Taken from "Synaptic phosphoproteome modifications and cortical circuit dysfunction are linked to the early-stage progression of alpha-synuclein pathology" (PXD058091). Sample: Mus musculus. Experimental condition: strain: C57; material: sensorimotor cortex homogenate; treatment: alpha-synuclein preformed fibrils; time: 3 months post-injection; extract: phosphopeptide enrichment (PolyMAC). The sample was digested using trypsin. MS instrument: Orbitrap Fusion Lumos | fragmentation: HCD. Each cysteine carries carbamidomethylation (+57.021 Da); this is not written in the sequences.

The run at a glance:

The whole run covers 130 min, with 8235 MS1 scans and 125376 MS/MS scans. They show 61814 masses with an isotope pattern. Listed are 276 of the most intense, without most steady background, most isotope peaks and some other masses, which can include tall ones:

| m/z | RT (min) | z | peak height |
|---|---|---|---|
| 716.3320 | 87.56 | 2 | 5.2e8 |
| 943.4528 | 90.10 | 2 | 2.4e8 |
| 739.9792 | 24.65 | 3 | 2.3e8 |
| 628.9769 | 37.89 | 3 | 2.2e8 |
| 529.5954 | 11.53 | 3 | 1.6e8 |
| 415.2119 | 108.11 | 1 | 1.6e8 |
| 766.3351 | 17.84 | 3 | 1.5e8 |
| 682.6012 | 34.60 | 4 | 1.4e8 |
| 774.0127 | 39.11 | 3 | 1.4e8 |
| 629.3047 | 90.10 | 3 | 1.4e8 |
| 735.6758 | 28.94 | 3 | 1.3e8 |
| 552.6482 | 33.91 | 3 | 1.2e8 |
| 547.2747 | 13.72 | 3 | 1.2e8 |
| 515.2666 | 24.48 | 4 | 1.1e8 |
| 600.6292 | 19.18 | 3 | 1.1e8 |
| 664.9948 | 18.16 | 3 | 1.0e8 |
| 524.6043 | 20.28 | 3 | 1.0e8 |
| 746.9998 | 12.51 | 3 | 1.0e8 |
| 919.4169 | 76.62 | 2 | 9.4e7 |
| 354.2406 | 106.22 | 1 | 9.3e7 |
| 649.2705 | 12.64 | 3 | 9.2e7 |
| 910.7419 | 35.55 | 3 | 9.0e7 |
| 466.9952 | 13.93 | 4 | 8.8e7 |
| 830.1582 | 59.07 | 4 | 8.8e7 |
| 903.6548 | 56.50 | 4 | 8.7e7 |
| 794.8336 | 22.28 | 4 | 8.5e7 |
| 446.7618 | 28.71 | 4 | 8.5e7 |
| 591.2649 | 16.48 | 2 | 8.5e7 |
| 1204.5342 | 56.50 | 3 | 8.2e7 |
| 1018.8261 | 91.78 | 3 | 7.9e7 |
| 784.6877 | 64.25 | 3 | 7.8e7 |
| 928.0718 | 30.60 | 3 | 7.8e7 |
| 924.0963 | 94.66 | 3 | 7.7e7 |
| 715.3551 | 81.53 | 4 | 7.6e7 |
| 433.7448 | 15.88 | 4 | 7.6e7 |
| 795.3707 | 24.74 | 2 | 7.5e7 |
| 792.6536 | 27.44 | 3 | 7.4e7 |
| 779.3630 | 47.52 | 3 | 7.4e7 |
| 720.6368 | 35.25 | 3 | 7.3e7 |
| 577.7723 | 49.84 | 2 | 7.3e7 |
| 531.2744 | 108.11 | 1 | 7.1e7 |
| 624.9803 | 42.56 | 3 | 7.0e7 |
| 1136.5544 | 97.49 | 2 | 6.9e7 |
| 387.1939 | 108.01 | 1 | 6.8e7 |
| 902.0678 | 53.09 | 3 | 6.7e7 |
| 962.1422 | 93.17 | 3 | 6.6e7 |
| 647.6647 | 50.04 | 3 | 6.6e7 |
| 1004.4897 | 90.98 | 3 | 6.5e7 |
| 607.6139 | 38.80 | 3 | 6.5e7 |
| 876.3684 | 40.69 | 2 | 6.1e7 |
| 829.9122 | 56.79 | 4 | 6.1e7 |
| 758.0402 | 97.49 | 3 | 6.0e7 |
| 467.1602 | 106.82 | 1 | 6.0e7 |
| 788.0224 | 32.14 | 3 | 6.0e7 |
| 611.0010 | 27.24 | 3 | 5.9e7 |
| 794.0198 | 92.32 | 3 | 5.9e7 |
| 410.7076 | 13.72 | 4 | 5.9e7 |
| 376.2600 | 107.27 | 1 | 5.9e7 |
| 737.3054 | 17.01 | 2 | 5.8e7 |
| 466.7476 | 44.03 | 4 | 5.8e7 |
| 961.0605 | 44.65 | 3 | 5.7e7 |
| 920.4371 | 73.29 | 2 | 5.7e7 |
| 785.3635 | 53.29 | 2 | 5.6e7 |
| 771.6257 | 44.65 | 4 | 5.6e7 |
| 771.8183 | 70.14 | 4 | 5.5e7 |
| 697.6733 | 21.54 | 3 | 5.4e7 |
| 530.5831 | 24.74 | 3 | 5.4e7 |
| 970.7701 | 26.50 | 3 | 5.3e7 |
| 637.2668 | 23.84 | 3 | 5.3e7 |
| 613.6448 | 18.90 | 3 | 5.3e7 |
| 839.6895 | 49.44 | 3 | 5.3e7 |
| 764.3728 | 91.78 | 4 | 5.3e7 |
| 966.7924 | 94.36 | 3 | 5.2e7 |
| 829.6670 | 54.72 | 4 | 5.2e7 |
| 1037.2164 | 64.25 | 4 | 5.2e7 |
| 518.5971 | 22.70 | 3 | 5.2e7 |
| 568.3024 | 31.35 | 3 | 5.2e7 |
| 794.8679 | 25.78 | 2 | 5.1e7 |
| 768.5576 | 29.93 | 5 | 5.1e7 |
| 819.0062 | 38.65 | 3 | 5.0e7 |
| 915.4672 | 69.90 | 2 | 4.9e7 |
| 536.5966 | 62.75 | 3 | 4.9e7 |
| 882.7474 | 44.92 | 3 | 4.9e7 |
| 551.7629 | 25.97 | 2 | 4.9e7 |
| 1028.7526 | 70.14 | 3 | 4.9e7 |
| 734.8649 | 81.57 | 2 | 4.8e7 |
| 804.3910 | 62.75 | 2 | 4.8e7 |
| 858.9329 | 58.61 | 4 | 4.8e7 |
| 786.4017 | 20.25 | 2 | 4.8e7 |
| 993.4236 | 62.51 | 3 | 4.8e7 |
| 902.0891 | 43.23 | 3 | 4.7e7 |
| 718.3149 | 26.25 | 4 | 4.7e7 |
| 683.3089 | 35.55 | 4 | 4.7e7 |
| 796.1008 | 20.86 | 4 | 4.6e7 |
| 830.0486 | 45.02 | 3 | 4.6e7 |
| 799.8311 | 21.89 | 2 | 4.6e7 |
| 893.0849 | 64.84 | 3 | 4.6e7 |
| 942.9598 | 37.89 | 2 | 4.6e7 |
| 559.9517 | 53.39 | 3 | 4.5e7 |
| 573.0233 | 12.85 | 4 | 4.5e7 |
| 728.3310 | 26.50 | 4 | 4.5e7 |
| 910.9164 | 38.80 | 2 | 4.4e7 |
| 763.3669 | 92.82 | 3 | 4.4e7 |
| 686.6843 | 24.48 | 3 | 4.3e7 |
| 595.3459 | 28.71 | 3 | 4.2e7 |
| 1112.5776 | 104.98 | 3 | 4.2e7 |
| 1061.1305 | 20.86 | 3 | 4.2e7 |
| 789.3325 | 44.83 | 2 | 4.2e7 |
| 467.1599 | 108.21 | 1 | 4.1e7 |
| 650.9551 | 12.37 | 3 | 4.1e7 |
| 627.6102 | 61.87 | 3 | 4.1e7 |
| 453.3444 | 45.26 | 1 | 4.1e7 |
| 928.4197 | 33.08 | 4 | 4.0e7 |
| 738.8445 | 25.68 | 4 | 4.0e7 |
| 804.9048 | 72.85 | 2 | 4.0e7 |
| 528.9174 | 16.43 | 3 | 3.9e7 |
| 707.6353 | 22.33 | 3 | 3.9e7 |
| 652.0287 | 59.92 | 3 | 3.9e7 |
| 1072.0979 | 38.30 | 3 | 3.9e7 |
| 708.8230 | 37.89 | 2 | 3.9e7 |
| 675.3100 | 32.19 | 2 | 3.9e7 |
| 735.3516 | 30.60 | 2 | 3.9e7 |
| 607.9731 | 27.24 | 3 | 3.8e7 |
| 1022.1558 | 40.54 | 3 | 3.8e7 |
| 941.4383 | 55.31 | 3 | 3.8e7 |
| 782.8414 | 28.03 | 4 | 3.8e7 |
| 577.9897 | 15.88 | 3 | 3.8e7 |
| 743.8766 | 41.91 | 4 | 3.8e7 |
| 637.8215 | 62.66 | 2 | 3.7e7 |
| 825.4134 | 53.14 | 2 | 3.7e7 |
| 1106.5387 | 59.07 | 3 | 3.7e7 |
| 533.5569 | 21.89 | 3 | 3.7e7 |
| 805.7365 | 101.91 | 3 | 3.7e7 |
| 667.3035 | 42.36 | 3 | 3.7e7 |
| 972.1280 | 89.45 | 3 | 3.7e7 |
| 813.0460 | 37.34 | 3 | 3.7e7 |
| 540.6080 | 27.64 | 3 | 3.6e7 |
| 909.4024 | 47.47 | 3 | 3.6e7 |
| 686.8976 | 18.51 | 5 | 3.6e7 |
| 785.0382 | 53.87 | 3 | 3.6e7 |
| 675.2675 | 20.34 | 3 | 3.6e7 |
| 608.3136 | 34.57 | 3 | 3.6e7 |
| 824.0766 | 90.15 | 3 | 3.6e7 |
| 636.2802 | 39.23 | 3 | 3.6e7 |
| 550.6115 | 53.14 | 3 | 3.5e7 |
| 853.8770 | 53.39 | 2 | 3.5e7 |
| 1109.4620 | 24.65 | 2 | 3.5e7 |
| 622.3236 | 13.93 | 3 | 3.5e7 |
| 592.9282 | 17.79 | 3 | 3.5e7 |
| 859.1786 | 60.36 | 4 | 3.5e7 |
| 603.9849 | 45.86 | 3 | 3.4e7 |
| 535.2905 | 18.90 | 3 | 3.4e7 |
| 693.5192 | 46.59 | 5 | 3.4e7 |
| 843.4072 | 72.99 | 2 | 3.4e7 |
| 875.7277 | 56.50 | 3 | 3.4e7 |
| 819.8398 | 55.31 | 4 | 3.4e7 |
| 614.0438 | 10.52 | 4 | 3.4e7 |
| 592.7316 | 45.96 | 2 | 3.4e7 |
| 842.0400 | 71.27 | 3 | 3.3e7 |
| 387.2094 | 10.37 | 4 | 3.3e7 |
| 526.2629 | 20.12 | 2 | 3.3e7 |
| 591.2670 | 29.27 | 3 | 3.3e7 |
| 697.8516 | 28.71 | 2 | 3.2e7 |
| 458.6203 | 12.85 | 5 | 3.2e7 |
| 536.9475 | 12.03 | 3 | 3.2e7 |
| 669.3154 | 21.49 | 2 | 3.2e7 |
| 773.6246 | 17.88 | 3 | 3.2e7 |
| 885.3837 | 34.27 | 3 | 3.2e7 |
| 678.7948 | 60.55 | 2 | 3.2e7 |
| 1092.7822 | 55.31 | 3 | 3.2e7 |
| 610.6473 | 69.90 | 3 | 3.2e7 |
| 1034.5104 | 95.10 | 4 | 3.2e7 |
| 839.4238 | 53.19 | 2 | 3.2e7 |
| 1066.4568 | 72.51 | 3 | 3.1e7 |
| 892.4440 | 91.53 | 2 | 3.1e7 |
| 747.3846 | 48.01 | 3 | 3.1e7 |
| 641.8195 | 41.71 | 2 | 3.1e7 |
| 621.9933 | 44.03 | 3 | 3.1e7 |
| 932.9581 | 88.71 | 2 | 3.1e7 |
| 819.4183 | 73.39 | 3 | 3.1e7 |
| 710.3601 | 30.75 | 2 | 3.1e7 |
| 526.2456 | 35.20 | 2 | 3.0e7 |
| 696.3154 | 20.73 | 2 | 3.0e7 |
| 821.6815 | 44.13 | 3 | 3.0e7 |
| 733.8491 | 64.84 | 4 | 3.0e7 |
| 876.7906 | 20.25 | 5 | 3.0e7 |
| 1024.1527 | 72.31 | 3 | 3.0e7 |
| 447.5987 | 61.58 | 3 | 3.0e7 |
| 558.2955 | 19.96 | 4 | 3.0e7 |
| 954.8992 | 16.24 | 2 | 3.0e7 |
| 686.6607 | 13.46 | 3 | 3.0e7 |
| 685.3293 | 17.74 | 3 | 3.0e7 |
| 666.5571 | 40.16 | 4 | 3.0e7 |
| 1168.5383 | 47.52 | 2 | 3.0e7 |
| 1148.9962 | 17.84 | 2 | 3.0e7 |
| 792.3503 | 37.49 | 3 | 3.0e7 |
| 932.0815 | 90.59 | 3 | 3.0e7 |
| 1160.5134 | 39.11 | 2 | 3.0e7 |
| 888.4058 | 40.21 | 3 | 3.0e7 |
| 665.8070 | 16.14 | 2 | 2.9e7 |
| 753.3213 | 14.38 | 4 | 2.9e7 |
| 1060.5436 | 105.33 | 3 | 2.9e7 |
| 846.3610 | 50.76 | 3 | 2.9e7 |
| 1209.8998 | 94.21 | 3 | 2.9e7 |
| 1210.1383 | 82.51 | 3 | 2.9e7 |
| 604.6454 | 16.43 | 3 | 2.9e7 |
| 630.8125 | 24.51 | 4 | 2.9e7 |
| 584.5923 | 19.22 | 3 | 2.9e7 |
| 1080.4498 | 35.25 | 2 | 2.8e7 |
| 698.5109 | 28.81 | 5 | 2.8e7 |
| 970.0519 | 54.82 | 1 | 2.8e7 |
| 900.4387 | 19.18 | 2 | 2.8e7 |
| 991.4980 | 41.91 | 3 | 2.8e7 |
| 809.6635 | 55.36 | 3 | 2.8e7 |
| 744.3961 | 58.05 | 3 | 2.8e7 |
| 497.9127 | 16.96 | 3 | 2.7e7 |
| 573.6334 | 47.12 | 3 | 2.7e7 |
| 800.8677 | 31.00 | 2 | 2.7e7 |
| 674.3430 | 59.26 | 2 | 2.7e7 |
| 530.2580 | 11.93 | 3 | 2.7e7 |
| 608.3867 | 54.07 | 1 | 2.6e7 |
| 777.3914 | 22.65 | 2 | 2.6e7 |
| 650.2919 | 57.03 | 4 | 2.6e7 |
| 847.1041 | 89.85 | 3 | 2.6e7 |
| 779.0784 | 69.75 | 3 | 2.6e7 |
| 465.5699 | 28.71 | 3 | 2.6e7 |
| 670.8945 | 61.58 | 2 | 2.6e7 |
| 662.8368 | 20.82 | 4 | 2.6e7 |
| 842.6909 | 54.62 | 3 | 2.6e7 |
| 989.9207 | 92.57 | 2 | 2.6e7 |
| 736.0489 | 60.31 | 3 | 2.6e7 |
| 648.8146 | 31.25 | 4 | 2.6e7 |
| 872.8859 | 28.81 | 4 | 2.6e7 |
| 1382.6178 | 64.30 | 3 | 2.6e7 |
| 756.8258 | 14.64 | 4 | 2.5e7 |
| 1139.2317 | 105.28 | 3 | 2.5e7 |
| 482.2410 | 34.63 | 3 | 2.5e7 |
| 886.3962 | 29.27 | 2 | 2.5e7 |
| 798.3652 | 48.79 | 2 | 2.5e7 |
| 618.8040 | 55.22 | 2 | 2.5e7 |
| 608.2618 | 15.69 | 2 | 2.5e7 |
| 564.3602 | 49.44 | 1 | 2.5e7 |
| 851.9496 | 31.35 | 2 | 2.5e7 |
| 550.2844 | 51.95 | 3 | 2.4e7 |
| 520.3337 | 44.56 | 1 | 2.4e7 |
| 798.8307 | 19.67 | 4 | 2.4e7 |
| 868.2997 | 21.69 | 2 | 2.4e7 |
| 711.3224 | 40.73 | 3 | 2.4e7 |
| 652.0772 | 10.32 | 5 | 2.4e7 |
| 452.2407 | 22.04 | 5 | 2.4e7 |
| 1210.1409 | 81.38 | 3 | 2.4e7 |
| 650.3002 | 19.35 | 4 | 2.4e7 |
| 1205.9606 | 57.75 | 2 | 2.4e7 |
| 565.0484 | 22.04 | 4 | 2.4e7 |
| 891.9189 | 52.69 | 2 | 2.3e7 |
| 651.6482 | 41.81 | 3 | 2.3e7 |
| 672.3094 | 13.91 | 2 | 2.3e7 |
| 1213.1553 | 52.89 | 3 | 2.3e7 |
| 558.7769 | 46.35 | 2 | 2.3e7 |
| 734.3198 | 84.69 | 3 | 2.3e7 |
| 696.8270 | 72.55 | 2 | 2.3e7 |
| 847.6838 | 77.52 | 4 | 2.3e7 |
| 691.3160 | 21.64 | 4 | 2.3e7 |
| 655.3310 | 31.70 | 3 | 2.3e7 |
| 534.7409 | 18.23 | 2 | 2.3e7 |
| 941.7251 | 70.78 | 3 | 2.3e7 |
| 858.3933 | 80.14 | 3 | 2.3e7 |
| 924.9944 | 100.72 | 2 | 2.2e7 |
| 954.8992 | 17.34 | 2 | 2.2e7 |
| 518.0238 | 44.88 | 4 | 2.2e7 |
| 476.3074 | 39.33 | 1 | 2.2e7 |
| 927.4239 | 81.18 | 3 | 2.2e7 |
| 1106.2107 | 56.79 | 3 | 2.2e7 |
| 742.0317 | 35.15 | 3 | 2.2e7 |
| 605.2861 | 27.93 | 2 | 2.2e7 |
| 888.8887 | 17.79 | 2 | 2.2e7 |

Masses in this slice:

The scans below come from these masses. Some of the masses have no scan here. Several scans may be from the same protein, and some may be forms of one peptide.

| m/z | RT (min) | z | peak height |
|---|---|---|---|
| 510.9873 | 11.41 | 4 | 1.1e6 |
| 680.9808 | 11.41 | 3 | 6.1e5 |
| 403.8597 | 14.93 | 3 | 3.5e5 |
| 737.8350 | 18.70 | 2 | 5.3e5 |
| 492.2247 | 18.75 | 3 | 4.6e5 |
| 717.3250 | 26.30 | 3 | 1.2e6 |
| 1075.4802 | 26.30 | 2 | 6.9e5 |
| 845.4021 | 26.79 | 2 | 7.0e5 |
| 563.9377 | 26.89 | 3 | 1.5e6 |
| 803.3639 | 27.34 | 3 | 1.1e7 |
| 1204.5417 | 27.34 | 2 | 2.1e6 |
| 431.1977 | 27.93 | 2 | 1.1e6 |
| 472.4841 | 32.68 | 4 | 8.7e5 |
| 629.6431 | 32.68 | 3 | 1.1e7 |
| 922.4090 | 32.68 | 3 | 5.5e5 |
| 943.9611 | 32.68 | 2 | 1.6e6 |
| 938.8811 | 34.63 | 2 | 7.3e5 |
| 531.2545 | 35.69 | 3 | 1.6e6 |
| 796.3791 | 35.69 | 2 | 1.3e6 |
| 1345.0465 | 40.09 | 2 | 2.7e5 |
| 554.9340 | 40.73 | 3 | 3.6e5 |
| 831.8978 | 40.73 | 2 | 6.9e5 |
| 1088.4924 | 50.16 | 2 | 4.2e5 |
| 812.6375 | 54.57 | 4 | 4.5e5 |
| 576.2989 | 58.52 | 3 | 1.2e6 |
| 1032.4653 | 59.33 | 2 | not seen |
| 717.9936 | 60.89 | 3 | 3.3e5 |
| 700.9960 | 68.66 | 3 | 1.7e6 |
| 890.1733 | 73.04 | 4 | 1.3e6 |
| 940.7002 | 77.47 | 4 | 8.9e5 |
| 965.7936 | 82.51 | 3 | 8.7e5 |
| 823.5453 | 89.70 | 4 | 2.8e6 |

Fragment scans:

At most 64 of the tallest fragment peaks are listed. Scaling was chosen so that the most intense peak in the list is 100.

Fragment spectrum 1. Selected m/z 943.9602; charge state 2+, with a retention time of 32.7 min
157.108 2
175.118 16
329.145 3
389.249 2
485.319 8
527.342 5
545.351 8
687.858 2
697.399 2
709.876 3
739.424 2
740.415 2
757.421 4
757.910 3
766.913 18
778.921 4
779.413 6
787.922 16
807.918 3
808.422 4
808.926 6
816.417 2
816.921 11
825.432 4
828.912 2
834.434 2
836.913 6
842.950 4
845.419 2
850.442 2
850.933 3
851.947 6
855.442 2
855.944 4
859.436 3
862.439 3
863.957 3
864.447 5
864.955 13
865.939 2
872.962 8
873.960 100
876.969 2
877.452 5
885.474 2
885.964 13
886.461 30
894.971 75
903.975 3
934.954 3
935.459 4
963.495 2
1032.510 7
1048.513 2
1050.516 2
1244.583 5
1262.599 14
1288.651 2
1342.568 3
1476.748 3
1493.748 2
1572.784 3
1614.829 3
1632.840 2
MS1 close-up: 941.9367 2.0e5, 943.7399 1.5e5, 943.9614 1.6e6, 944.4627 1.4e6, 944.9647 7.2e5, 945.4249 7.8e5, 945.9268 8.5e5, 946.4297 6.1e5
Annotation: {"175.118": "y1+", "545.351": "y4+", "757.421": "y6+", "836.913": "y13++", "329.145": "b3+", "862.439": "b7+", "963.495": "b8+", "1342.568": "b11+", "157.108": "y1-H2O+", "527.342": "y4-H2O+", "739.424": "y6-H2O+", "787.922": "y13-H3PO4++", "845.419": "b7-NH3+", "1032.510": "b9-H3PO4+", "1244.583": "b11-H3PO4+", "1614.829": "b14-H3PO4+", "807.918": "b14-H3PO4++", "894.971": "parent-H3PO4++", "934.954": "parent-H2O++", "808.422": "b14-H3PO4++ isotope", "808.926": "b14-H3PO4++ 2nd isotope", "935.459": "parent-H2O++ isotope"}
Sequence: VDNLTYRTS(ph)PDTLRR
Probability: 0.95

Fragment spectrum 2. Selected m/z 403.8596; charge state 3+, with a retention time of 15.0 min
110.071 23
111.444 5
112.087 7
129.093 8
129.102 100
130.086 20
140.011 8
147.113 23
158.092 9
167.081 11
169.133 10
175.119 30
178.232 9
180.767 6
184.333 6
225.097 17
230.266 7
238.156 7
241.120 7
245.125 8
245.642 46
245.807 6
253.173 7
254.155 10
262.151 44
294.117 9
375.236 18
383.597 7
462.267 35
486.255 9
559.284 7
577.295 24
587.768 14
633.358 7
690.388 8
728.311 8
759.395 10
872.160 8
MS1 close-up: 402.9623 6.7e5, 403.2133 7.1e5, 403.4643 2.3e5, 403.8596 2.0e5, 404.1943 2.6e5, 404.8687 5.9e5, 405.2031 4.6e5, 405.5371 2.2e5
Annotation: {"175.119": "y1+", "262.151": "y2+", "375.236": "y3+", "462.267": "y4+", "577.295": "y5+", "158.092": "y1-NH3+", "245.125": "y2-NH3+", "559.284": "y5-H2O+", "759.395": "y7-H3PO4+", "110.071": "imm H", "112.087": "imm R-NH3"}
Sequence: KSHS(ph)LDSLSR
Probability: 0.60
Could also be: KS(ph)HSLDSLSR (confidence 0.35)
Positional isomers that this scan does not fully resolve.

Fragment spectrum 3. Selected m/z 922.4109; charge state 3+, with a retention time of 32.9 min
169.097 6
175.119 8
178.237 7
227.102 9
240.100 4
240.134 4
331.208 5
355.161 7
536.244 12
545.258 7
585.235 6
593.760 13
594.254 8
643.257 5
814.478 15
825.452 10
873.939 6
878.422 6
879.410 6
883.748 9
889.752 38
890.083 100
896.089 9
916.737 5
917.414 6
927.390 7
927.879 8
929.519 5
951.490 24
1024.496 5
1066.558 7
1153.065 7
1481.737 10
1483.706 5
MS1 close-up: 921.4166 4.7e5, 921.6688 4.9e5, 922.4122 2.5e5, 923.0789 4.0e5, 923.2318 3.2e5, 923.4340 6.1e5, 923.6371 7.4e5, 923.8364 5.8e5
Annotation: {"175.119": "y1+", "331.208": "y3+", "814.478": "y7+", "929.519": "y8+", "1066.558": "y9+", "1481.737": "y14+", "585.235": "b10++", "536.244": "b10-H3PO4++", "593.760": "b11-H3PO4++", "927.390": "b18-H3PO4++", "889.752": "parent-H3PO4+++", "916.737": "parent-NH3+++", "890.083": "parent-H3PO4+++ isotope"}
Sequence: RTGESARS(ph)EDDAASGEHDIQIEGVR
Probability: 0.35
Could also be: RTGES(ph)ARSEDDAASGEHDIQIEGVR (confidence 0.35); RT(ph)GESARSEDDAASGEHDIQIEGVR (confidence 0.20)
Positional isomers that this scan does not fully resolve.

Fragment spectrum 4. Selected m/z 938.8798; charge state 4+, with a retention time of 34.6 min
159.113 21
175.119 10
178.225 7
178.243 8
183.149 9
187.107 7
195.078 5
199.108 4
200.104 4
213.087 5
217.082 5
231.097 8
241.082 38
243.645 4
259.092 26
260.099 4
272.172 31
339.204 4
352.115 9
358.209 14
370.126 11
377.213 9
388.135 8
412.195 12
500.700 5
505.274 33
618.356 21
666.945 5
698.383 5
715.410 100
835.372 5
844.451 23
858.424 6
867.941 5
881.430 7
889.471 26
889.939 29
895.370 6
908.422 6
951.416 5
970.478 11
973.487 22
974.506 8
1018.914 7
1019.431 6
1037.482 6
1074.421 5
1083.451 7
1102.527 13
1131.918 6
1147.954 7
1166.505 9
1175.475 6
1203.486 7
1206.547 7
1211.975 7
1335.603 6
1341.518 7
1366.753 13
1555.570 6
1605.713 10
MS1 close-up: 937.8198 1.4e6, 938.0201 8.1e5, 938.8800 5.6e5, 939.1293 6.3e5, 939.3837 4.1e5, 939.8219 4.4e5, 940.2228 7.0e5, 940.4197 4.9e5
Annotation: {"175.119": "y1+", "377.213": "y3+", "505.274": "y5+", "618.356": "y6+", "715.410": "y7+", "358.209": "y7++", "844.451": "y8+", "973.487": "y9+", "1102.527": "y10+", "187.107": "b2+", "1206.547": "b11+", "1131.918": "b19++", "698.383": "y7-NH3+", "1211.975": "b21-H3PO4++", "159.113": "a2+", "213.087": "ET-H2O internal", "217.082": "SE internal", "231.097": "ET internal", "241.082": "EE-H2O internal", "259.092": "EE internal", "339.204": "PLGA internal", "370.126": "EEE-H2O internal", "388.135": "EEE internal"}
Sequence: SVSETSEDKKDEES(ph)DEEEEEEEEEEPLGATTR at M+1
Probability: 0.80

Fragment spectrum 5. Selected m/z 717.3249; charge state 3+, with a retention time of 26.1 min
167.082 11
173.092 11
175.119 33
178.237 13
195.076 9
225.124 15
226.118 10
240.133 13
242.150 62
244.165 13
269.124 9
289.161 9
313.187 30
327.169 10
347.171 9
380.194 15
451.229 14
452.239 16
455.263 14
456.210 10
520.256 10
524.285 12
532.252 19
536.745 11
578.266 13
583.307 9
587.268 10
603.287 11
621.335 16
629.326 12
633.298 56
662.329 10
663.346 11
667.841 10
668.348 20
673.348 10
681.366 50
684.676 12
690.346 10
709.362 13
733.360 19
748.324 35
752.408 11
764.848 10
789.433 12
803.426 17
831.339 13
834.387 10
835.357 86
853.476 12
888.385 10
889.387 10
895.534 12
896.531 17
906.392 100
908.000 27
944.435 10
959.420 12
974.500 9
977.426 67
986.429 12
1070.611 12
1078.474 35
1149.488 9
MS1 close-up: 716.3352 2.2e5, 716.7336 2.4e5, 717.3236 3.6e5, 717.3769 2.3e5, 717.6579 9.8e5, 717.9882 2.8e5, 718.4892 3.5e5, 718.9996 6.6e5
Annotation: {"175.119": "y1+", "347.171": "y3+", "532.252": "y5+", "633.298": "y6+", "748.324": "y7+", "835.357": "y8+", "906.392": "y9+", "977.426": "y10+", "1078.474": "y11+", "764.848": "y16++", "242.150": "b2+", "313.187": "b3+", "455.263": "b5+", "888.385": "y9-H2O+", "959.420": "y10-H2O+", "225.124": "b2-NH3+", "524.285": "b6-H3PO4+", "621.335": "b7-H3PO4+", "789.433": "b9-H3PO4+", "974.500": "b11-H3PO4+", "173.092": "AT internal", "380.194": "PPAN internal", "451.229": "PPANA internal", "889.387": "y9-H2O+ isotope"}
Sequence: IQAAAS(ph)PPANATAASDTNAGDR
Probability: 0.99

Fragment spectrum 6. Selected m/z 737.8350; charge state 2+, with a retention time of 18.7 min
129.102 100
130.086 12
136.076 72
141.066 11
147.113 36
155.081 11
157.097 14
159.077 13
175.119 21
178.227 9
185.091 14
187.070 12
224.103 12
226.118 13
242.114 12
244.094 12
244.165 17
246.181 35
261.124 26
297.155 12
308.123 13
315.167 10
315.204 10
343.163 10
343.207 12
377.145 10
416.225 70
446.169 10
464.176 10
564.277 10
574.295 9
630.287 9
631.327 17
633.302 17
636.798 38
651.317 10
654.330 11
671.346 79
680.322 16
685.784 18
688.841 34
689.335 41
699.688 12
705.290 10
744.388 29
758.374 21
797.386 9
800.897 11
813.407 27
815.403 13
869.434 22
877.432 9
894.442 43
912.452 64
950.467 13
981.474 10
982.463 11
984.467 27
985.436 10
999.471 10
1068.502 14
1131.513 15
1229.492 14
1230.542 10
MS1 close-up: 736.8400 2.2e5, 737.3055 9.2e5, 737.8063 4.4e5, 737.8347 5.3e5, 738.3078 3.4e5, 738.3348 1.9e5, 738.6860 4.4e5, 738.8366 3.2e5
Annotation: {"147.113": "y1+", "246.181": "y2+", "744.388": "y7+", "185.091": "b2+", "564.277": "b5+", "1229.492": "b11+", "129.102": "y1-H2O+", "130.086": "y1-NH3+", "315.167": "y6-H2O++", "813.407": "y8-H3PO4+", "950.467": "y9-H3PO4+", "633.302": "b6-H3PO4+", "1131.513": "b11-H3PO4+", "157.097": "a2+", "688.841": "parent-H3PO4++"}
Sequence: SPLEHS(ph)PSQADVK
Probability: 0.98

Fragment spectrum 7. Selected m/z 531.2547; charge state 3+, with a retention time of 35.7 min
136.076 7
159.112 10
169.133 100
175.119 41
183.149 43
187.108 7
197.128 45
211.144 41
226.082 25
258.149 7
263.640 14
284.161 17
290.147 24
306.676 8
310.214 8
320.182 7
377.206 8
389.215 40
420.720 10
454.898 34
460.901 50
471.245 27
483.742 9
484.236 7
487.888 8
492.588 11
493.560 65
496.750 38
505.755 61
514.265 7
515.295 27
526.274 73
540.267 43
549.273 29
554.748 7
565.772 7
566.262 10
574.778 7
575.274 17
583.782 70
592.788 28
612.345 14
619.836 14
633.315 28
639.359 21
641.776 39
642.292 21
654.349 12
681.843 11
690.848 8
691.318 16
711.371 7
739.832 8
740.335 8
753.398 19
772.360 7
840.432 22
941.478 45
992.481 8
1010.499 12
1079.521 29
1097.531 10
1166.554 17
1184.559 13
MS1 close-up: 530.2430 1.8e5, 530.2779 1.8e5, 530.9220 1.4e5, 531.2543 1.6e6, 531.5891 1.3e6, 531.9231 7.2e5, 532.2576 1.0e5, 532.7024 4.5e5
Annotation: {"175.119": "y1+", "290.147": "y2+", "389.215": "y3+", "526.274": "y4+", "263.640": "y4++", "639.359": "y5+", "320.182": "y5++", "753.398": "y6+", "377.206": "y6++", "840.432": "y7+", "420.720": "y7++", "941.478": "y8+", "471.245": "y8++", "554.748": "y9++", "641.776": "y11++", "691.318": "y12++", "739.832": "y13++", "493.560": "y13+++", "211.144": "b2+", "310.214": "b3+", "1010.499": "y9-H3PO4+", "505.755": "y9-H3PO4++", "1097.531": "y10-H3PO4+", "549.273": "y10-H3PO4++", "1184.559": "y11-H3PO4+", "592.788": "y11-H3PO4++", "690.848": "y13-H3PO4++", "654.349": "b7-H3PO4+", "183.149": "a2+", "159.112": "VS-CO internal", "169.133": "PV-CO internal", "187.108": "VS internal", "197.128": "PV internal", "284.161": "PVS internal", "740.335": "y13++ isotope"}
Sequence: LPVSSS(ph)TSNLHVDR
Probability: 0.98

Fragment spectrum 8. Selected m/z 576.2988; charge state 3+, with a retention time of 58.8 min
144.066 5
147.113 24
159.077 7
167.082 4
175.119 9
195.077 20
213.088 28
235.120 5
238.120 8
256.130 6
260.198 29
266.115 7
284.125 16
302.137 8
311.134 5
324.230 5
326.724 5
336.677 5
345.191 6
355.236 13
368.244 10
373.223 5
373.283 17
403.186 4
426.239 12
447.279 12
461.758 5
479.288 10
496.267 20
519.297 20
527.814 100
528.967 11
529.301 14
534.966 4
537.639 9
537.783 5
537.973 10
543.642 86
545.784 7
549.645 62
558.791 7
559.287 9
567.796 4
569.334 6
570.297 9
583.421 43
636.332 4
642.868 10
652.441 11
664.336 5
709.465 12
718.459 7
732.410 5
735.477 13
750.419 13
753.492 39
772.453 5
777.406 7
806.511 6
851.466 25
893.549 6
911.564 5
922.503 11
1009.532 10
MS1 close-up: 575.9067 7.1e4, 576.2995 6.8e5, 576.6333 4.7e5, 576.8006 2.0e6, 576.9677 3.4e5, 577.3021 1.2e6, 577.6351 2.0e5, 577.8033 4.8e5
Annotation: {"175.119": "y1+", "373.223": "y3+", "479.288": "y8++", "527.814": "y9++", "345.191": "b3+", "772.453": "y6-NH3+", "519.297": "y9-NH3++", "569.334": "y10-H3PO4++", "642.868": "y11-H3PO4++", "238.120": "b4-NH3++", "336.677": "b6-H3PO4++", "543.642": "parent-H3PO4+++", "570.297": "parent-H2O+++"}
Sequence: TSRFT(ph)PPAFIRPTR
Probability: 0.90

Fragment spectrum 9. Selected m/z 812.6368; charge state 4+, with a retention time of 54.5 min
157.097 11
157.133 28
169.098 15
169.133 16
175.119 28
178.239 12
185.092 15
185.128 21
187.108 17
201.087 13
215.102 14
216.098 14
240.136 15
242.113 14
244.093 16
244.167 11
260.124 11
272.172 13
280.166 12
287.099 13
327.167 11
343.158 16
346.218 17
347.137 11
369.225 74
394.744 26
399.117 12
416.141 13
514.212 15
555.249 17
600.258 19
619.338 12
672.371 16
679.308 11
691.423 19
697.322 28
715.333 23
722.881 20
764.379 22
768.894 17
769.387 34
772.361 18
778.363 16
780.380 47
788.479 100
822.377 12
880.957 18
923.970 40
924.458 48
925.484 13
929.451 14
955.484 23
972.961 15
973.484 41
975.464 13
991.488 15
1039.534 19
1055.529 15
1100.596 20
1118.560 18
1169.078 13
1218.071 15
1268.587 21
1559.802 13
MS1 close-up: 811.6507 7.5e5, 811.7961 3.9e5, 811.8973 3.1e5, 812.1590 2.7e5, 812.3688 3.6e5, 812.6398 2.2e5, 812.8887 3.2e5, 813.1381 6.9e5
Annotation: {"175.119": "y1+", "272.172": "y2+", "369.225": "y3+", "691.423": "y6+", "346.218": "y6++", "788.479": "y7+", "394.744": "y7++", "955.484": "y8+", "929.451": "y16++", "972.961": "y17++", "778.363": "y21+++", "185.128": "b2+", "600.258": "b6+", "1100.596": "y10-H3PO4+", "722.881": "y13-H3PO4++", "1559.802": "y14-H3PO4+", "923.970": "y17-H3PO4++", "157.133": "a2+", "169.098": "VS-H2O internal", "187.108": "VS internal", "216.098": "NE-CO internal", "242.113": "TTG-H2O internal", "244.093": "NE internal", "260.124": "TTG internal", "287.099": "DGN internal", "416.141": "DGNE internal"}
Sequence: IADGNEITTGTMVSSIDSEKQDS(ph)PPPKPPR
Probability: 0.95

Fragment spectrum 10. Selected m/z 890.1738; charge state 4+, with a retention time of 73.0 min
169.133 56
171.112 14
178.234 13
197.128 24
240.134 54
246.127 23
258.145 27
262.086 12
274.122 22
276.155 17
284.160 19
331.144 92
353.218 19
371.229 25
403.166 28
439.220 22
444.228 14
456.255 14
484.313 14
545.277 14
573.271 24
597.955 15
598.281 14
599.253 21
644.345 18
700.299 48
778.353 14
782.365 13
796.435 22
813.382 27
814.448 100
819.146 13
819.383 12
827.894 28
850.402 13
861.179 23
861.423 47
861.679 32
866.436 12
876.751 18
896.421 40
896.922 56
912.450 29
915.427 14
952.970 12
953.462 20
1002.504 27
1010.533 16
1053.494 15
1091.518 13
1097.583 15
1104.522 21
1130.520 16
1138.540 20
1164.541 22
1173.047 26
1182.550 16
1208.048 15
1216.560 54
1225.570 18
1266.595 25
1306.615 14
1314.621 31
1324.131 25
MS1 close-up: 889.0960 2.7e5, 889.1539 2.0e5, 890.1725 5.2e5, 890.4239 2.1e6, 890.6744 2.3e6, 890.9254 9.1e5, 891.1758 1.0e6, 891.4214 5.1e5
Annotation: {"276.155": "y2+", "439.220": "y3+", "599.253": "y4+", "700.299": "y5+", "813.382": "y6+", "912.450": "y7+", "778.353": "y12++", "827.894": "y13++", "896.421": "y14++", "597.955": "y14+++", "952.970": "y15++", "1053.494": "y17++", "915.427": "y23+++", "171.112": "b2+", "331.144": "b3+", "444.228": "b4+", "573.271": "b5+", "814.448": "b7+", "456.255": "b8++", "953.462": "b25+++", "258.145": "y2-H2O+", "819.383": "y13-NH3++", "1138.540": "y19-H3PO4++", "1225.570": "y21-H3PO4++", "796.435": "b7-H2O+", "1314.621": "b23-H2O++", "545.277": "a5+", "169.133": "PV-CO internal", "197.128": "PV internal", "246.127": "LC-CO internal", "262.086": "TC internal", "274.122": "LC internal", "284.160": "PVS internal", "353.218": "LEK-H2O internal", "371.229": "LEK internal", "403.166": "CLE internal", "484.313": "LEKL internal", "896.922": "y14++ isotope"}
Sequence: GLCLEKLPVSSS(ph)TSNLHVDREQDVITCYEK
Probability: 0.35
Could also be: GLCLEKLPVSSST(ph)SNLHVDREQDVITCYEK (confidence 0.20); GLCLEKLPVSS(ph)STSNLHVDREQDVITCYEK (confidence 0.15); GLCLEKLPVS(ph)SSTSNLHVDREQDVITCYEK (confidence 0.15)
Positional isomers that this scan does not fully resolve.

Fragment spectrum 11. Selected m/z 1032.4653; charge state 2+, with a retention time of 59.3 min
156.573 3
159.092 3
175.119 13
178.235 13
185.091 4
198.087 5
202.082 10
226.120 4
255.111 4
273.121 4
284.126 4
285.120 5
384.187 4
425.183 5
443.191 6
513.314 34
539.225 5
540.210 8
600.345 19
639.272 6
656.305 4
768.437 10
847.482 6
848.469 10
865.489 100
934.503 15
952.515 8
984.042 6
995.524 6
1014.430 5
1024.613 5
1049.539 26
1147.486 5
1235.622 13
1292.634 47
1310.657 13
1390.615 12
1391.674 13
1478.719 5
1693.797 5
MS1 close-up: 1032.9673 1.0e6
Annotation: {"175.119": "y1+", "513.314": "y4+", "600.345": "y5+", "768.437": "y7+", "865.489": "y8+", "1390.615": "y12+", "202.082": "b2+", "273.121": "b3+", "847.482": "y8-H2O+", "848.469": "y8-NH3+", "934.503": "y9-H3PO4+", "1049.539": "y10-H3PO4+", "1235.622": "y11-H3PO4+", "1292.634": "y12-H3PO4+", "255.111": "b3-H2O+", "656.305": "b8-H2O+", "1014.430": "b11-H2O+", "185.091": "SP internal", "159.092": "imm W"}
Sequence: NSAGGTSVGWDS(ph)PPASPLQR
Probability: 0.99

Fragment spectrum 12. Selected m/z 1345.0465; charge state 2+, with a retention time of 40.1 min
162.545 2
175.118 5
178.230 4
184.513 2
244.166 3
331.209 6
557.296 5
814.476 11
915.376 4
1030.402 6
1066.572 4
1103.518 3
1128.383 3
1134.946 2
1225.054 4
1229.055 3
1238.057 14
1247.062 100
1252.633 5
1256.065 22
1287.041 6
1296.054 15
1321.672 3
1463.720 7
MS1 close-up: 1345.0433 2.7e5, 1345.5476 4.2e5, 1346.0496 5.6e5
Annotation: {"175.118": "y1+", "331.209": "y3+", "814.476": "y7+", "1066.572": "y9+", "1252.633": "y11+", "1128.383": "b10+", "1463.720": "y14-H3PO4+", "915.376": "b9-H3PO4+", "1030.402": "b10-H3PO4+", "1296.054": "parent-H3PO4++"}
Sequence: TGES(ph)ARSEDDAAS(ph)GEHDIQIEGVR
Probability: 0.30
Could also be: T(ph)GESARSEDDAAS(ph)GEHDIQIEGVR (confidence 0.30); TGESARS(ph)EDDAAS(ph)GEHDIQIEGVR (confidence 0.30)
Positional isomers that this scan does not fully resolve.

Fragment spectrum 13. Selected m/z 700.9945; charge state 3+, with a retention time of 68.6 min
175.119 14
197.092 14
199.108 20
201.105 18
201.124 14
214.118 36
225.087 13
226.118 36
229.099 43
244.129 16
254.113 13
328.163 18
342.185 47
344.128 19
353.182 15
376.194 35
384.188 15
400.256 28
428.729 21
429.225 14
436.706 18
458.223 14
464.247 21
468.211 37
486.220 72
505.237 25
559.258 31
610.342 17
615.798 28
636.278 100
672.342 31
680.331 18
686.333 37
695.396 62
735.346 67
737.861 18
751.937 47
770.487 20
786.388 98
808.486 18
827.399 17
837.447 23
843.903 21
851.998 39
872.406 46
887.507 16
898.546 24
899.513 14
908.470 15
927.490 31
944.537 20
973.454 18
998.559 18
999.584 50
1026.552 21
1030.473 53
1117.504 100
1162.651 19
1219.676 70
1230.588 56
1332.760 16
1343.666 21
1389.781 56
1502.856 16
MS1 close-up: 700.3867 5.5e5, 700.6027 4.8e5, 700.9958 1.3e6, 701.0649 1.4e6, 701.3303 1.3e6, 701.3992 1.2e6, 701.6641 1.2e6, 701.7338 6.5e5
Annotation: {"175.119": "y1+", "344.128": "b3+", "1030.473": "b9+", "1117.504": "b10+", "559.258": "b10++", "1230.588": "b11+", "615.798": "b11++"}
Sequence: DMPLNERSSSISTIDT(ph)VR
Probability: 0.40
Could also be: DMPLNERSSSIST(ph)IDTVR (confidence 0.35); DMPLNERSSSIS(ph)TIDTVR (confidence 0.10)
Positional isomers that this scan does not fully resolve.

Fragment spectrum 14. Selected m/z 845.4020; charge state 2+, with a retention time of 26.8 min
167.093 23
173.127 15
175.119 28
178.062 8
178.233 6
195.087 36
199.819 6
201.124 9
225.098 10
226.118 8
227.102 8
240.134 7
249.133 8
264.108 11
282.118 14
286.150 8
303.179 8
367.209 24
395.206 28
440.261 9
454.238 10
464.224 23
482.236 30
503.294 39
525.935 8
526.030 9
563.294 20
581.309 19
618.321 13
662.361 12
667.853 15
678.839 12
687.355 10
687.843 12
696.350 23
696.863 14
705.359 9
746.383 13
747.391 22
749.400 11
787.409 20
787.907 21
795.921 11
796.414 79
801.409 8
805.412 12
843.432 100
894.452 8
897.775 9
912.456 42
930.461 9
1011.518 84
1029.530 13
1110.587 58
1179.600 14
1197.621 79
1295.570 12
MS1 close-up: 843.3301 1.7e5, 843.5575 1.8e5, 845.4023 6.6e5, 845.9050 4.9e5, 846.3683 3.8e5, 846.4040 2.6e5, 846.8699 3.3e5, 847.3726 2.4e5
Annotation: {"175.119": "y1+", "303.179": "y2+", "503.294": "y4+", "618.321": "y5+", "746.383": "y6+", "843.432": "y7+", "201.124": "b2+", "395.206": "b4+", "482.236": "b5+", "581.309": "b6+", "286.150": "y2-NH3+", "912.456": "y8-H3PO4+", "1011.518": "y9-H3PO4+", "1110.587": "y10-H3PO4+", "1197.621": "y11-H3PO4+", "667.853": "y12-H3PO4++", "696.350": "y13-H3PO4++", "240.134": "b3-H2O+", "464.224": "b5-H2O+", "563.294": "b6-H2O+", "662.361": "b7-H2O+", "749.400": "b8-H3PO4+", "173.127": "a2+", "367.209": "a4+", "796.414": "parent-H3PO4++", "167.093": "GH-CO internal", "195.087": "GH internal", "225.098": "HS internal", "226.118": "PQ internal", "264.108": "GHS-H2O internal", "282.118": "GHS internal"}
Sequence: TVGHSVVS(ph)PQDTVQR
Probability: 0.99

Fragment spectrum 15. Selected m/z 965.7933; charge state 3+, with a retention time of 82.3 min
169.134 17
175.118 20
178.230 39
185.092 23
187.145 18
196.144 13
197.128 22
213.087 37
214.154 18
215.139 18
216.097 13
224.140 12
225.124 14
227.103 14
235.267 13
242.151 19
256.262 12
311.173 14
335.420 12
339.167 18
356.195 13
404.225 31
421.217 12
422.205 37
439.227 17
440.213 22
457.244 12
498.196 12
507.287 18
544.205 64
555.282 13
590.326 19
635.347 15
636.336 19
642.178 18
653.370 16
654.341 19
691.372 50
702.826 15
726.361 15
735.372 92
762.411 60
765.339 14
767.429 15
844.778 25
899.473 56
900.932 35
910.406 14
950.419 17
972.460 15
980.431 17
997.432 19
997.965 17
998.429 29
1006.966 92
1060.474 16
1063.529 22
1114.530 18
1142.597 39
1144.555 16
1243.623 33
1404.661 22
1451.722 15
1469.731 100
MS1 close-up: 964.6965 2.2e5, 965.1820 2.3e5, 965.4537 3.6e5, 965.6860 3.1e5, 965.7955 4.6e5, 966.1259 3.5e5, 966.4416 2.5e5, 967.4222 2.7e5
Annotation: {"175.118": "y1+", "404.225": "y4+", "590.326": "y6+", "691.372": "y7+", "762.411": "y8+", "899.473": "y9+", "1142.597": "y12+", "1243.623": "y13+", "1469.731": "y15+", "735.372": "y15++", "242.151": "b2+", "356.195": "b3+", "457.244": "b4+", "1451.722": "y15-H2O+", "726.361": "y15-H2O++", "900.932": "y18-H3PO4++", "998.429": "y19-H2O++", "1006.966": "y20-H3PO4++", "1063.529": "y21-H3PO4++", "224.140": "b2-H2O+", "225.124": "b2-NH3+", "339.167": "b3-NH3+", "439.227": "b4-H2O+", "440.213": "b4-NH3+", "653.370": "b6-H2O+", "654.341": "b6-NH3+", "767.429": "b7-NH3+", "214.154": "a2+", "185.092": "PD-CO internal", "187.145": "TI-CO internal", "197.128": "TI-H2O internal", "213.087": "PD internal", "215.139": "TI internal", "216.097": "NT internal", "227.103": "PE internal", "642.178": "PDFS(ph)D internal"}
Sequence: QLNTITLPDFS(ph)DPETGSVHATSVAASR at M+1
Probability: 0.99

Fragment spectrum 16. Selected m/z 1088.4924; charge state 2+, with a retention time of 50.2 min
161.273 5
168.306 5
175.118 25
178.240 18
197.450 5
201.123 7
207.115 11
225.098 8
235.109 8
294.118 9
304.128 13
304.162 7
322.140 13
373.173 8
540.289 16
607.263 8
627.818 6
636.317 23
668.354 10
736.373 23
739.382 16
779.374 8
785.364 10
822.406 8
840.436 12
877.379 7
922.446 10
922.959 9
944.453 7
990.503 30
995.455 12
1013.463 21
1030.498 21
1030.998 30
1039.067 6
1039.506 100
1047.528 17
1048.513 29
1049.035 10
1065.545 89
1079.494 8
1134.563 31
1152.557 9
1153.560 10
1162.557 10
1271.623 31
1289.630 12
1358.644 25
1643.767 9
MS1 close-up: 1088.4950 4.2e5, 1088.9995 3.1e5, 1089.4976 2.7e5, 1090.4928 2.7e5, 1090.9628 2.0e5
Annotation: {"175.118": "y1+", "304.162": "y2+", "540.289": "y4+", "668.354": "y5+", "739.382": "y6+", "840.436": "y7+", "1065.545": "y9+", "785.364": "y13++", "235.109": "b2+", "322.140": "b3+", "607.263": "b6+", "944.453": "b9+", "1047.528": "y9-H2O+", "1048.513": "y9-NH3+", "1134.563": "y10-H3PO4+", "1271.623": "y11-H3PO4+", "636.317": "y11-H3PO4++", "1358.644": "y12-H3PO4+", "736.373": "y13-H3PO4++", "1643.767": "y15-H3PO4+", "922.446": "y17-H3PO4++", "304.128": "b3-H2O+", "1013.463": "b10-H3PO4+", "207.115": "a2+", "1039.506": "parent-H3PO4++", "1079.494": "parent-H2O++", "201.123": "SL internal", "225.098": "SH internal", "373.173": "SLGD internal"}
Sequence: SFSLGDLSHS(ph)PQTAQHVER
Probability: 0.98

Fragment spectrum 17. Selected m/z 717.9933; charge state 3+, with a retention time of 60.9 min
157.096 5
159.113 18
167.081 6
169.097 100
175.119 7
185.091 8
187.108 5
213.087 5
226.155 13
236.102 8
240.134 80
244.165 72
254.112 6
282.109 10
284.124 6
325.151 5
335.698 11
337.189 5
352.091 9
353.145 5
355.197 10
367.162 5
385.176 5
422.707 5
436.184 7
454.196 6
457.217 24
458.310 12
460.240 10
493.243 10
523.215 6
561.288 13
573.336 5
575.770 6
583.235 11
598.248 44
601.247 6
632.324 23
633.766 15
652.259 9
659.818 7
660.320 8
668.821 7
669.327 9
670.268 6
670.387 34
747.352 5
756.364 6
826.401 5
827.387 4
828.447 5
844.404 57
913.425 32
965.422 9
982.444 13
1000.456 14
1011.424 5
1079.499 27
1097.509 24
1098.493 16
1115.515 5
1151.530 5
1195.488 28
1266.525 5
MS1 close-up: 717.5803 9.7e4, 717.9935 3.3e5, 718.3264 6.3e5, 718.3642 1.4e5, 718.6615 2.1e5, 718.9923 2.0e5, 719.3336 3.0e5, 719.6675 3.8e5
Annotation: {"175.119": "y1+", "458.310": "y4+", "573.336": "y5+", "670.387": "y6+", "335.698": "y6++", "187.108": "b2+", "169.097": "b2-H2O+", "756.364": "b7-H3PO4+", "159.113": "a2+", "284.124": "APD internal"}
Sequence: SVSYHLS(ph)PEENSAPDALVR at M+1
Probability: 0.50
Could also be: S(ph)VSYHLSPEENSAPDALVR at M+1 (confidence 0.10); SVS(ph)YHLSPEENSAPDALVR at M+1 (confidence 0.05); SVSYHLSPEEN(deam)S(ph)APDALVR (confidence 0.05)

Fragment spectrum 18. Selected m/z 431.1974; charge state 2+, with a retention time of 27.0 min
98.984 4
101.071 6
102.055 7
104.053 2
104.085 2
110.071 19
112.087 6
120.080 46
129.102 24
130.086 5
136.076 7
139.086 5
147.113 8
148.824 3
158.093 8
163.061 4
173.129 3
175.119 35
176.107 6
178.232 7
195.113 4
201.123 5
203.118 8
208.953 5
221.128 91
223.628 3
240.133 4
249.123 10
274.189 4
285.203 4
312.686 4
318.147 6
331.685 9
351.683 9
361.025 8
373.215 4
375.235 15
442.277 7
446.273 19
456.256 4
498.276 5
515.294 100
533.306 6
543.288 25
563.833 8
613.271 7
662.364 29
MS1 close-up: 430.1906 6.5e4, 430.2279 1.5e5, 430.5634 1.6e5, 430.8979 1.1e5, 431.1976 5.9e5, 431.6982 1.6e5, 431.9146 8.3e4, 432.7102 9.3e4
Annotation: no ion series assigned
Sequence: no peptide assigned

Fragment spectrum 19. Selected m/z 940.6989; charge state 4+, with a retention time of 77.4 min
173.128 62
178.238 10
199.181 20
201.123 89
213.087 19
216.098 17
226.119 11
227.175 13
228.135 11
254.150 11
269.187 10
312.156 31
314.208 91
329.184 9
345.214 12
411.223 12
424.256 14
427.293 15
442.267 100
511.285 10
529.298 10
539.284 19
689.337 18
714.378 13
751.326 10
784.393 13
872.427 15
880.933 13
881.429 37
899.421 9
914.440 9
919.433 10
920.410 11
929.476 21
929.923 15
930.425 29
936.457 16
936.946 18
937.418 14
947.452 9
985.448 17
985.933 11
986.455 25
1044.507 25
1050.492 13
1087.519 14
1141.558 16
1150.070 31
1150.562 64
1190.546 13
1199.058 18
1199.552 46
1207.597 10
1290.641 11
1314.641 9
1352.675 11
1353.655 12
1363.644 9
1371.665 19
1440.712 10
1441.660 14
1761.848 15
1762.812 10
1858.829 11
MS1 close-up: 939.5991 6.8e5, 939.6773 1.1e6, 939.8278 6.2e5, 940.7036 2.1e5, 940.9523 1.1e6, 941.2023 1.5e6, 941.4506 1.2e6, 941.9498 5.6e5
Annotation: {"345.214": "y3+", "442.267": "y4+", "529.298": "y5+", "329.184": "y6++", "714.378": "y7+", "1199.552": "y22++", "1363.644": "y25++", "201.123": "b2+", "314.208": "b3+", "427.293": "b4+", "424.256": "y4-H2O+", "511.285": "y5-H2O+", "1353.655": "y13-H3PO4+", "1440.712": "y14-H3PO4+", "1761.848": "y17-H3PO4+", "881.429": "y17-H3PO4++", "985.933": "y18-NH3++", "1150.562": "y22-H3PO4++", "1190.546": "y22-H2O++", "1314.641": "y25-H3PO4++", "173.128": "a2+", "199.181": "LL-CO internal", "213.087": "PD internal", "216.098": "TN internal", "226.119": "QP internal", "227.175": "LL internal", "228.135": "NL internal", "312.156": "PDV internal", "411.223": "PDVV internal", "539.284": "PDVVQ internal"}
Sequence: SLLLADSNGYTNLPDVVQPSHSPTEN(deam)S(ph)KGQSPPTK
Probability: 0.70
Could also be: SLLLADSN(deam)GYTNLPDVVQPSHSPTENS(ph)KGQSPPTK (confidence 0.10); SLLLADSNGYTNLPDVVQ(deam)PSHSPTENS(ph)KGQSPPTK (confidence 0.05)

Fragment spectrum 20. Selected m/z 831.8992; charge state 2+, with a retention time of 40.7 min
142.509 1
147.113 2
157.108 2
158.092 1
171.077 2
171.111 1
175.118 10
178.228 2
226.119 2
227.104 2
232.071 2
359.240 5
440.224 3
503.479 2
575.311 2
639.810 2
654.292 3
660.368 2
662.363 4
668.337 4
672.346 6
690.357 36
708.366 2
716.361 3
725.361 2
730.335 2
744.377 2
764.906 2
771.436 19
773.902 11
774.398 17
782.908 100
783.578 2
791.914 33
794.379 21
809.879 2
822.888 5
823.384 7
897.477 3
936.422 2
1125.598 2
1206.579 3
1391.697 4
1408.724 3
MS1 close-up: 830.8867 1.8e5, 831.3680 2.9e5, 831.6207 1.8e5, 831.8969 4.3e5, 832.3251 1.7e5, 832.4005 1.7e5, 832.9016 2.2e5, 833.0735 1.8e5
Annotation: {"175.118": "y1+", "359.240": "y3+", "575.311": "y5+", "771.436": "y7+", "440.224": "b4+", "668.337": "b6+", "725.361": "b7+", "157.108": "y1-H2O+", "158.092": "y1-NH3+", "897.477": "y9-H3PO4+", "1125.598": "y11-H3PO4+", "1408.724": "y14-H3PO4+", "794.379": "b8-H3PO4+", "1206.579": "b12-H3PO4+", "782.908": "parent-H3PO4++", "822.888": "parent-H2O++", "823.384": "parent-NH3++", "227.104": "PE internal"}
Sequence: RGPEVEGS(ph)PVSEALR
Probability: 0.99

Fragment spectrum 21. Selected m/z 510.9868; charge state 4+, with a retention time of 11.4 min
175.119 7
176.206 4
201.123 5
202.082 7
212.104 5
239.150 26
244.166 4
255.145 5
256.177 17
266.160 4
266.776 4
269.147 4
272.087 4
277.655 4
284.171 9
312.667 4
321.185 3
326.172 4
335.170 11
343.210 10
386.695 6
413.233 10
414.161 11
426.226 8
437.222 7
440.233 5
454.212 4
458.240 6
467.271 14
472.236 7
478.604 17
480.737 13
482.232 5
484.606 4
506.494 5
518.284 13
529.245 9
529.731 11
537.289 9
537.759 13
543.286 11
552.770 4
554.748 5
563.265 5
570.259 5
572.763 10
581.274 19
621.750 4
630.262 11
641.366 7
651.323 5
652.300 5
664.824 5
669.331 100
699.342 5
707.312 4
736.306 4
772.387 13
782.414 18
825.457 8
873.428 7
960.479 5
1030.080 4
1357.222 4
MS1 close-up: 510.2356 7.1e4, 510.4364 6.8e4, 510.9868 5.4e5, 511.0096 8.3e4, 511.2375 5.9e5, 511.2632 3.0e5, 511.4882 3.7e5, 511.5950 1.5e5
Annotation: {"284.171": "y2+", "518.284": "y4+", "630.262": "y11++", "256.177": "b2+", "467.271": "b4+", "277.655": "b5++", "669.331": "b6+", "335.170": "b6++", "782.414": "b7+", "266.160": "y2-H2O+", "772.387": "y7-H3PO4+", "386.695": "y7-H3PO4++", "873.428": "y8-H3PO4+", "437.222": "y8-H3PO4++", "480.737": "y9-H3PO4++", "537.759": "y10-H3PO4++", "581.274": "y11-H3PO4++", "621.750": "y11-NH3++", "239.150": "b2-NH3+", "651.323": "b6-H2O+", "652.300": "b6-NH3+", "426.226": "b8-H2O++", "201.123": "LS internal", "202.082": "NS internal", "212.104": "PN internal", "414.161": "PNSD internal"}
Sequence: VRPNSDLSNSTGQS(ph)PHHK
Probability: 0.98

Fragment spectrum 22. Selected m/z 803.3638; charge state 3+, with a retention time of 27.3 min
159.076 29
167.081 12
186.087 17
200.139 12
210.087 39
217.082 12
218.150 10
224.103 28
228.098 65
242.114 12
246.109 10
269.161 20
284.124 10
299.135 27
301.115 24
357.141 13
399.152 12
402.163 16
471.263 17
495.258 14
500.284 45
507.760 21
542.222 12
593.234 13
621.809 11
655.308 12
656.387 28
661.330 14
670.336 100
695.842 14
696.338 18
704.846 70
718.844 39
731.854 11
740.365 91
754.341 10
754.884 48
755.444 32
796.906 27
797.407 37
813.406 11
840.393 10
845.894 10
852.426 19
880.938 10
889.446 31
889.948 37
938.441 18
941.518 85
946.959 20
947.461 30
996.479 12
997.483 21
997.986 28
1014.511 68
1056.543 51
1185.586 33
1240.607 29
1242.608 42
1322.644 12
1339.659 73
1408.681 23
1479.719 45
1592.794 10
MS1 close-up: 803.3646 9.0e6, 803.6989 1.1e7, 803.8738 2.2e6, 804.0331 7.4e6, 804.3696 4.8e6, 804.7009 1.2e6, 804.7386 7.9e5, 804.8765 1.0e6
Annotation: {"218.150": "y2+", "500.284": "y5+", "656.387": "y6+", "941.518": "y9+", "471.263": "y9++", "159.076": "b2+", "246.109": "b3+", "200.139": "y2-H2O+", "661.330": "y13-NH3++", "228.098": "b3-H2O+", "299.135": "b4-H2O+", "284.124": "PGE internal", "301.115": "DGQ internal", "402.163": "TDGQ internal"}
Sequence: ASSATDGQLAS(ph)PGENGEVRPGQAK at M+1
Probability: 0.85

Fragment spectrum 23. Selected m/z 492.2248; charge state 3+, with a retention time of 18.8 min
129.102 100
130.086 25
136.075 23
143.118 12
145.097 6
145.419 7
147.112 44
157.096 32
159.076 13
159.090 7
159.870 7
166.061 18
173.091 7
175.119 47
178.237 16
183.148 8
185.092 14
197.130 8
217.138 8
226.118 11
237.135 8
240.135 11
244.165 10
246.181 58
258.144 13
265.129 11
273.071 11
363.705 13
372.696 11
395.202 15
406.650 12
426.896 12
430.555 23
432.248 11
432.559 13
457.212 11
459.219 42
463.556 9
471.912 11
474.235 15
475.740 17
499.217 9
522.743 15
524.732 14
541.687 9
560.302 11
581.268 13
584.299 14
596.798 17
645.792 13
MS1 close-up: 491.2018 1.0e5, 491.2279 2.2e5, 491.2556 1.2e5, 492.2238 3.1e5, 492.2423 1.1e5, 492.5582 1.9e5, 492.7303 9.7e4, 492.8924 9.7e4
The same neutral mass as scan 6, in a different charge state and at about the same time. Shared peaks include that scan's b2+, y1+ and y2+.
Annotation: {"147.112": "y1+", "246.181": "y2+", "432.248": "y4+", "560.302": "y5+", "372.696": "y7++", "524.732": "y9++", "645.792": "y11++", "185.092": "b2+", "129.102": "y1-H2O+", "130.086": "y1-NH3+", "475.740": "y9-H3PO4++", "596.798": "y11-H3PO4++", "157.096": "a2+", "499.217": "PSQAD internal"}
Sequence: SPLEHS(ph)PSQADVK
Probability: 0.90
Could also be: SPLEHSPS(ph)QADVK (confidence 0.10)
Positional isomers that this scan does not fully resolve.

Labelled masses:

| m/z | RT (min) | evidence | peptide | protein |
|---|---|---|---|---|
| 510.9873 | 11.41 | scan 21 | VRPNSDLSNSTGQS(ph)PHHK | Mark3 |
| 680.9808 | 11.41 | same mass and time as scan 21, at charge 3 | VRPNSDLSNSTGQS(ph)PHHK | Mark3 |
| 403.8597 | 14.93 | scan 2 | KSHS(ph)LDSLSR (site uncertain) | Ccdc177 |
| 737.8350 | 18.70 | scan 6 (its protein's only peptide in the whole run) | SPLEHS(ph)PSQADVK | Kcnh5 (rests on one peptide) |
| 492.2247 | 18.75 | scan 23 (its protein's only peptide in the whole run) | SPLEHS(ph)PSQADVK (site uncertain) | Kcnh5 (rests on one peptide) |
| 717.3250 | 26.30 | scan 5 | IQAAAS(ph)PPANATAASDTNAGDR | Gsk3b |
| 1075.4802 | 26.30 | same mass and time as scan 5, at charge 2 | IQAAAS(ph)PPANATAASDTNAGDR | Gsk3b |
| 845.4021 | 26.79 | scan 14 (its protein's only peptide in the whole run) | TVGHSVVS(ph)PQDTVQR | Pmm1 (rests on one peptide) |
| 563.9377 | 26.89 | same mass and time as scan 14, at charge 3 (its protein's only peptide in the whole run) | TVGHSVVS(ph)PQDTVQR | Pmm1 (rests on one peptide) |
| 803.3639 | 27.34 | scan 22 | ASSATDGQLAS(ph)PGENGEVRPGQAK at M+1 | Prkce |
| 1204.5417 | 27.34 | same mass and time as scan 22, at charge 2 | ASSATDGQLAS(ph)PGENGEVRPGQAK at M+1 | Prkce |
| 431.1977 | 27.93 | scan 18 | not assigned | - |
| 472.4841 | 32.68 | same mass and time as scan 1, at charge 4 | VDNLTYRTS(ph)PDTLRR | Srsf2 |
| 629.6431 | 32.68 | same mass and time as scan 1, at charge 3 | VDNLTYRTS(ph)PDTLRR | Srsf2 |
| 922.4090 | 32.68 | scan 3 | RTGESARS(ph)EDDAASGEHDIQIEGVR (site uncertain) | Svop |
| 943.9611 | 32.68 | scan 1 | VDNLTYRTS(ph)PDTLRR | Srsf2 |
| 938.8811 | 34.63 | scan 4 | SVSETSEDKKDEES(ph)DEEEEEEEEEEPLGATTR at M+1 (uncertain) | Bod1l, if the peptide is right |
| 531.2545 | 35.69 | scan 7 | LPVSSS(ph)TSNLHVDR | Ttc7b |
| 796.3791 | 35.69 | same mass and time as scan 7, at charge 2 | LPVSSS(ph)TSNLHVDR | Ttc7b |
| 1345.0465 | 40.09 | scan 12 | TGES(ph)ARSEDDAAS(ph)GEHDIQIEGVR (site uncertain) | Svop |
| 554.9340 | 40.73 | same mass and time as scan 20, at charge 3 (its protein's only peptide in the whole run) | RGPEVEGS(ph)PVSEALR | Brwd1 (rests on one peptide) |
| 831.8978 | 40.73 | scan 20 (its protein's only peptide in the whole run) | RGPEVEGS(ph)PVSEALR | Brwd1 (rests on one peptide) |
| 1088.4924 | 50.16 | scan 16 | SFSLGDLSHS(ph)PQTAQHVER | Ccdc177 |
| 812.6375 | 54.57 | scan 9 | IADGNEITTGTMVSSIDSEKQDS(ph)PPPKPPR | Ptpn12 |
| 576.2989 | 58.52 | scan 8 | TSRFT(ph)PPAFIRPTR | Phf24 |
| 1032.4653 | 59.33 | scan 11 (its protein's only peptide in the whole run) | NSAGGTSVGWDS(ph)PPASPLQR | Snta1 (rests on one peptide) |
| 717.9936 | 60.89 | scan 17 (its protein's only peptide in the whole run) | SVSYHLS(ph)PEENSAPDALVR at M+1 (only a guess) | Ppp1r16a, if the peptide is right (rests on one peptide) |
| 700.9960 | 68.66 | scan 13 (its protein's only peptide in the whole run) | DMPLNERSSSISTIDT(ph)VR (site uncertain) | Alms1 (rests on one peptide) |
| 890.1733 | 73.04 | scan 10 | GLCLEKLPVSSS(ph)TSNLHVDREQDVITCYEK (site uncertain) | Ttc7b |
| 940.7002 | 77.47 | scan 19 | SLLLADSNGYTNLPDVVQPSHSPTEN(deam)S(ph)KGQSPPTK (uncertain) | Mink1 |
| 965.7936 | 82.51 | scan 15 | QLNTITLPDFS(ph)DPETGSVHATSVAASR at M+1 | Ttc7b |
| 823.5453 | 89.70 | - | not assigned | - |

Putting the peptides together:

- Scans 2 and 16: 2 peptides of Coiled-coil domain-containing protein 177 (Ccdc177, Q3UHB8). These scans cover residues 228-237 and 301-319 of its 706 residues.
- Scans 3 and 12: 2 peptides of Synaptic vesicle 2-related protein (Svop, Q8BFT9). These scans cover residues 18-42 of its 548 residues.
- Scans 7, 10 and 15: 3 peptides of Tetratricopeptide repeat protein 7B (Ttc7b, E9Q6P5). These scans cover residues 149-178 and 641-667 of its 843 residues.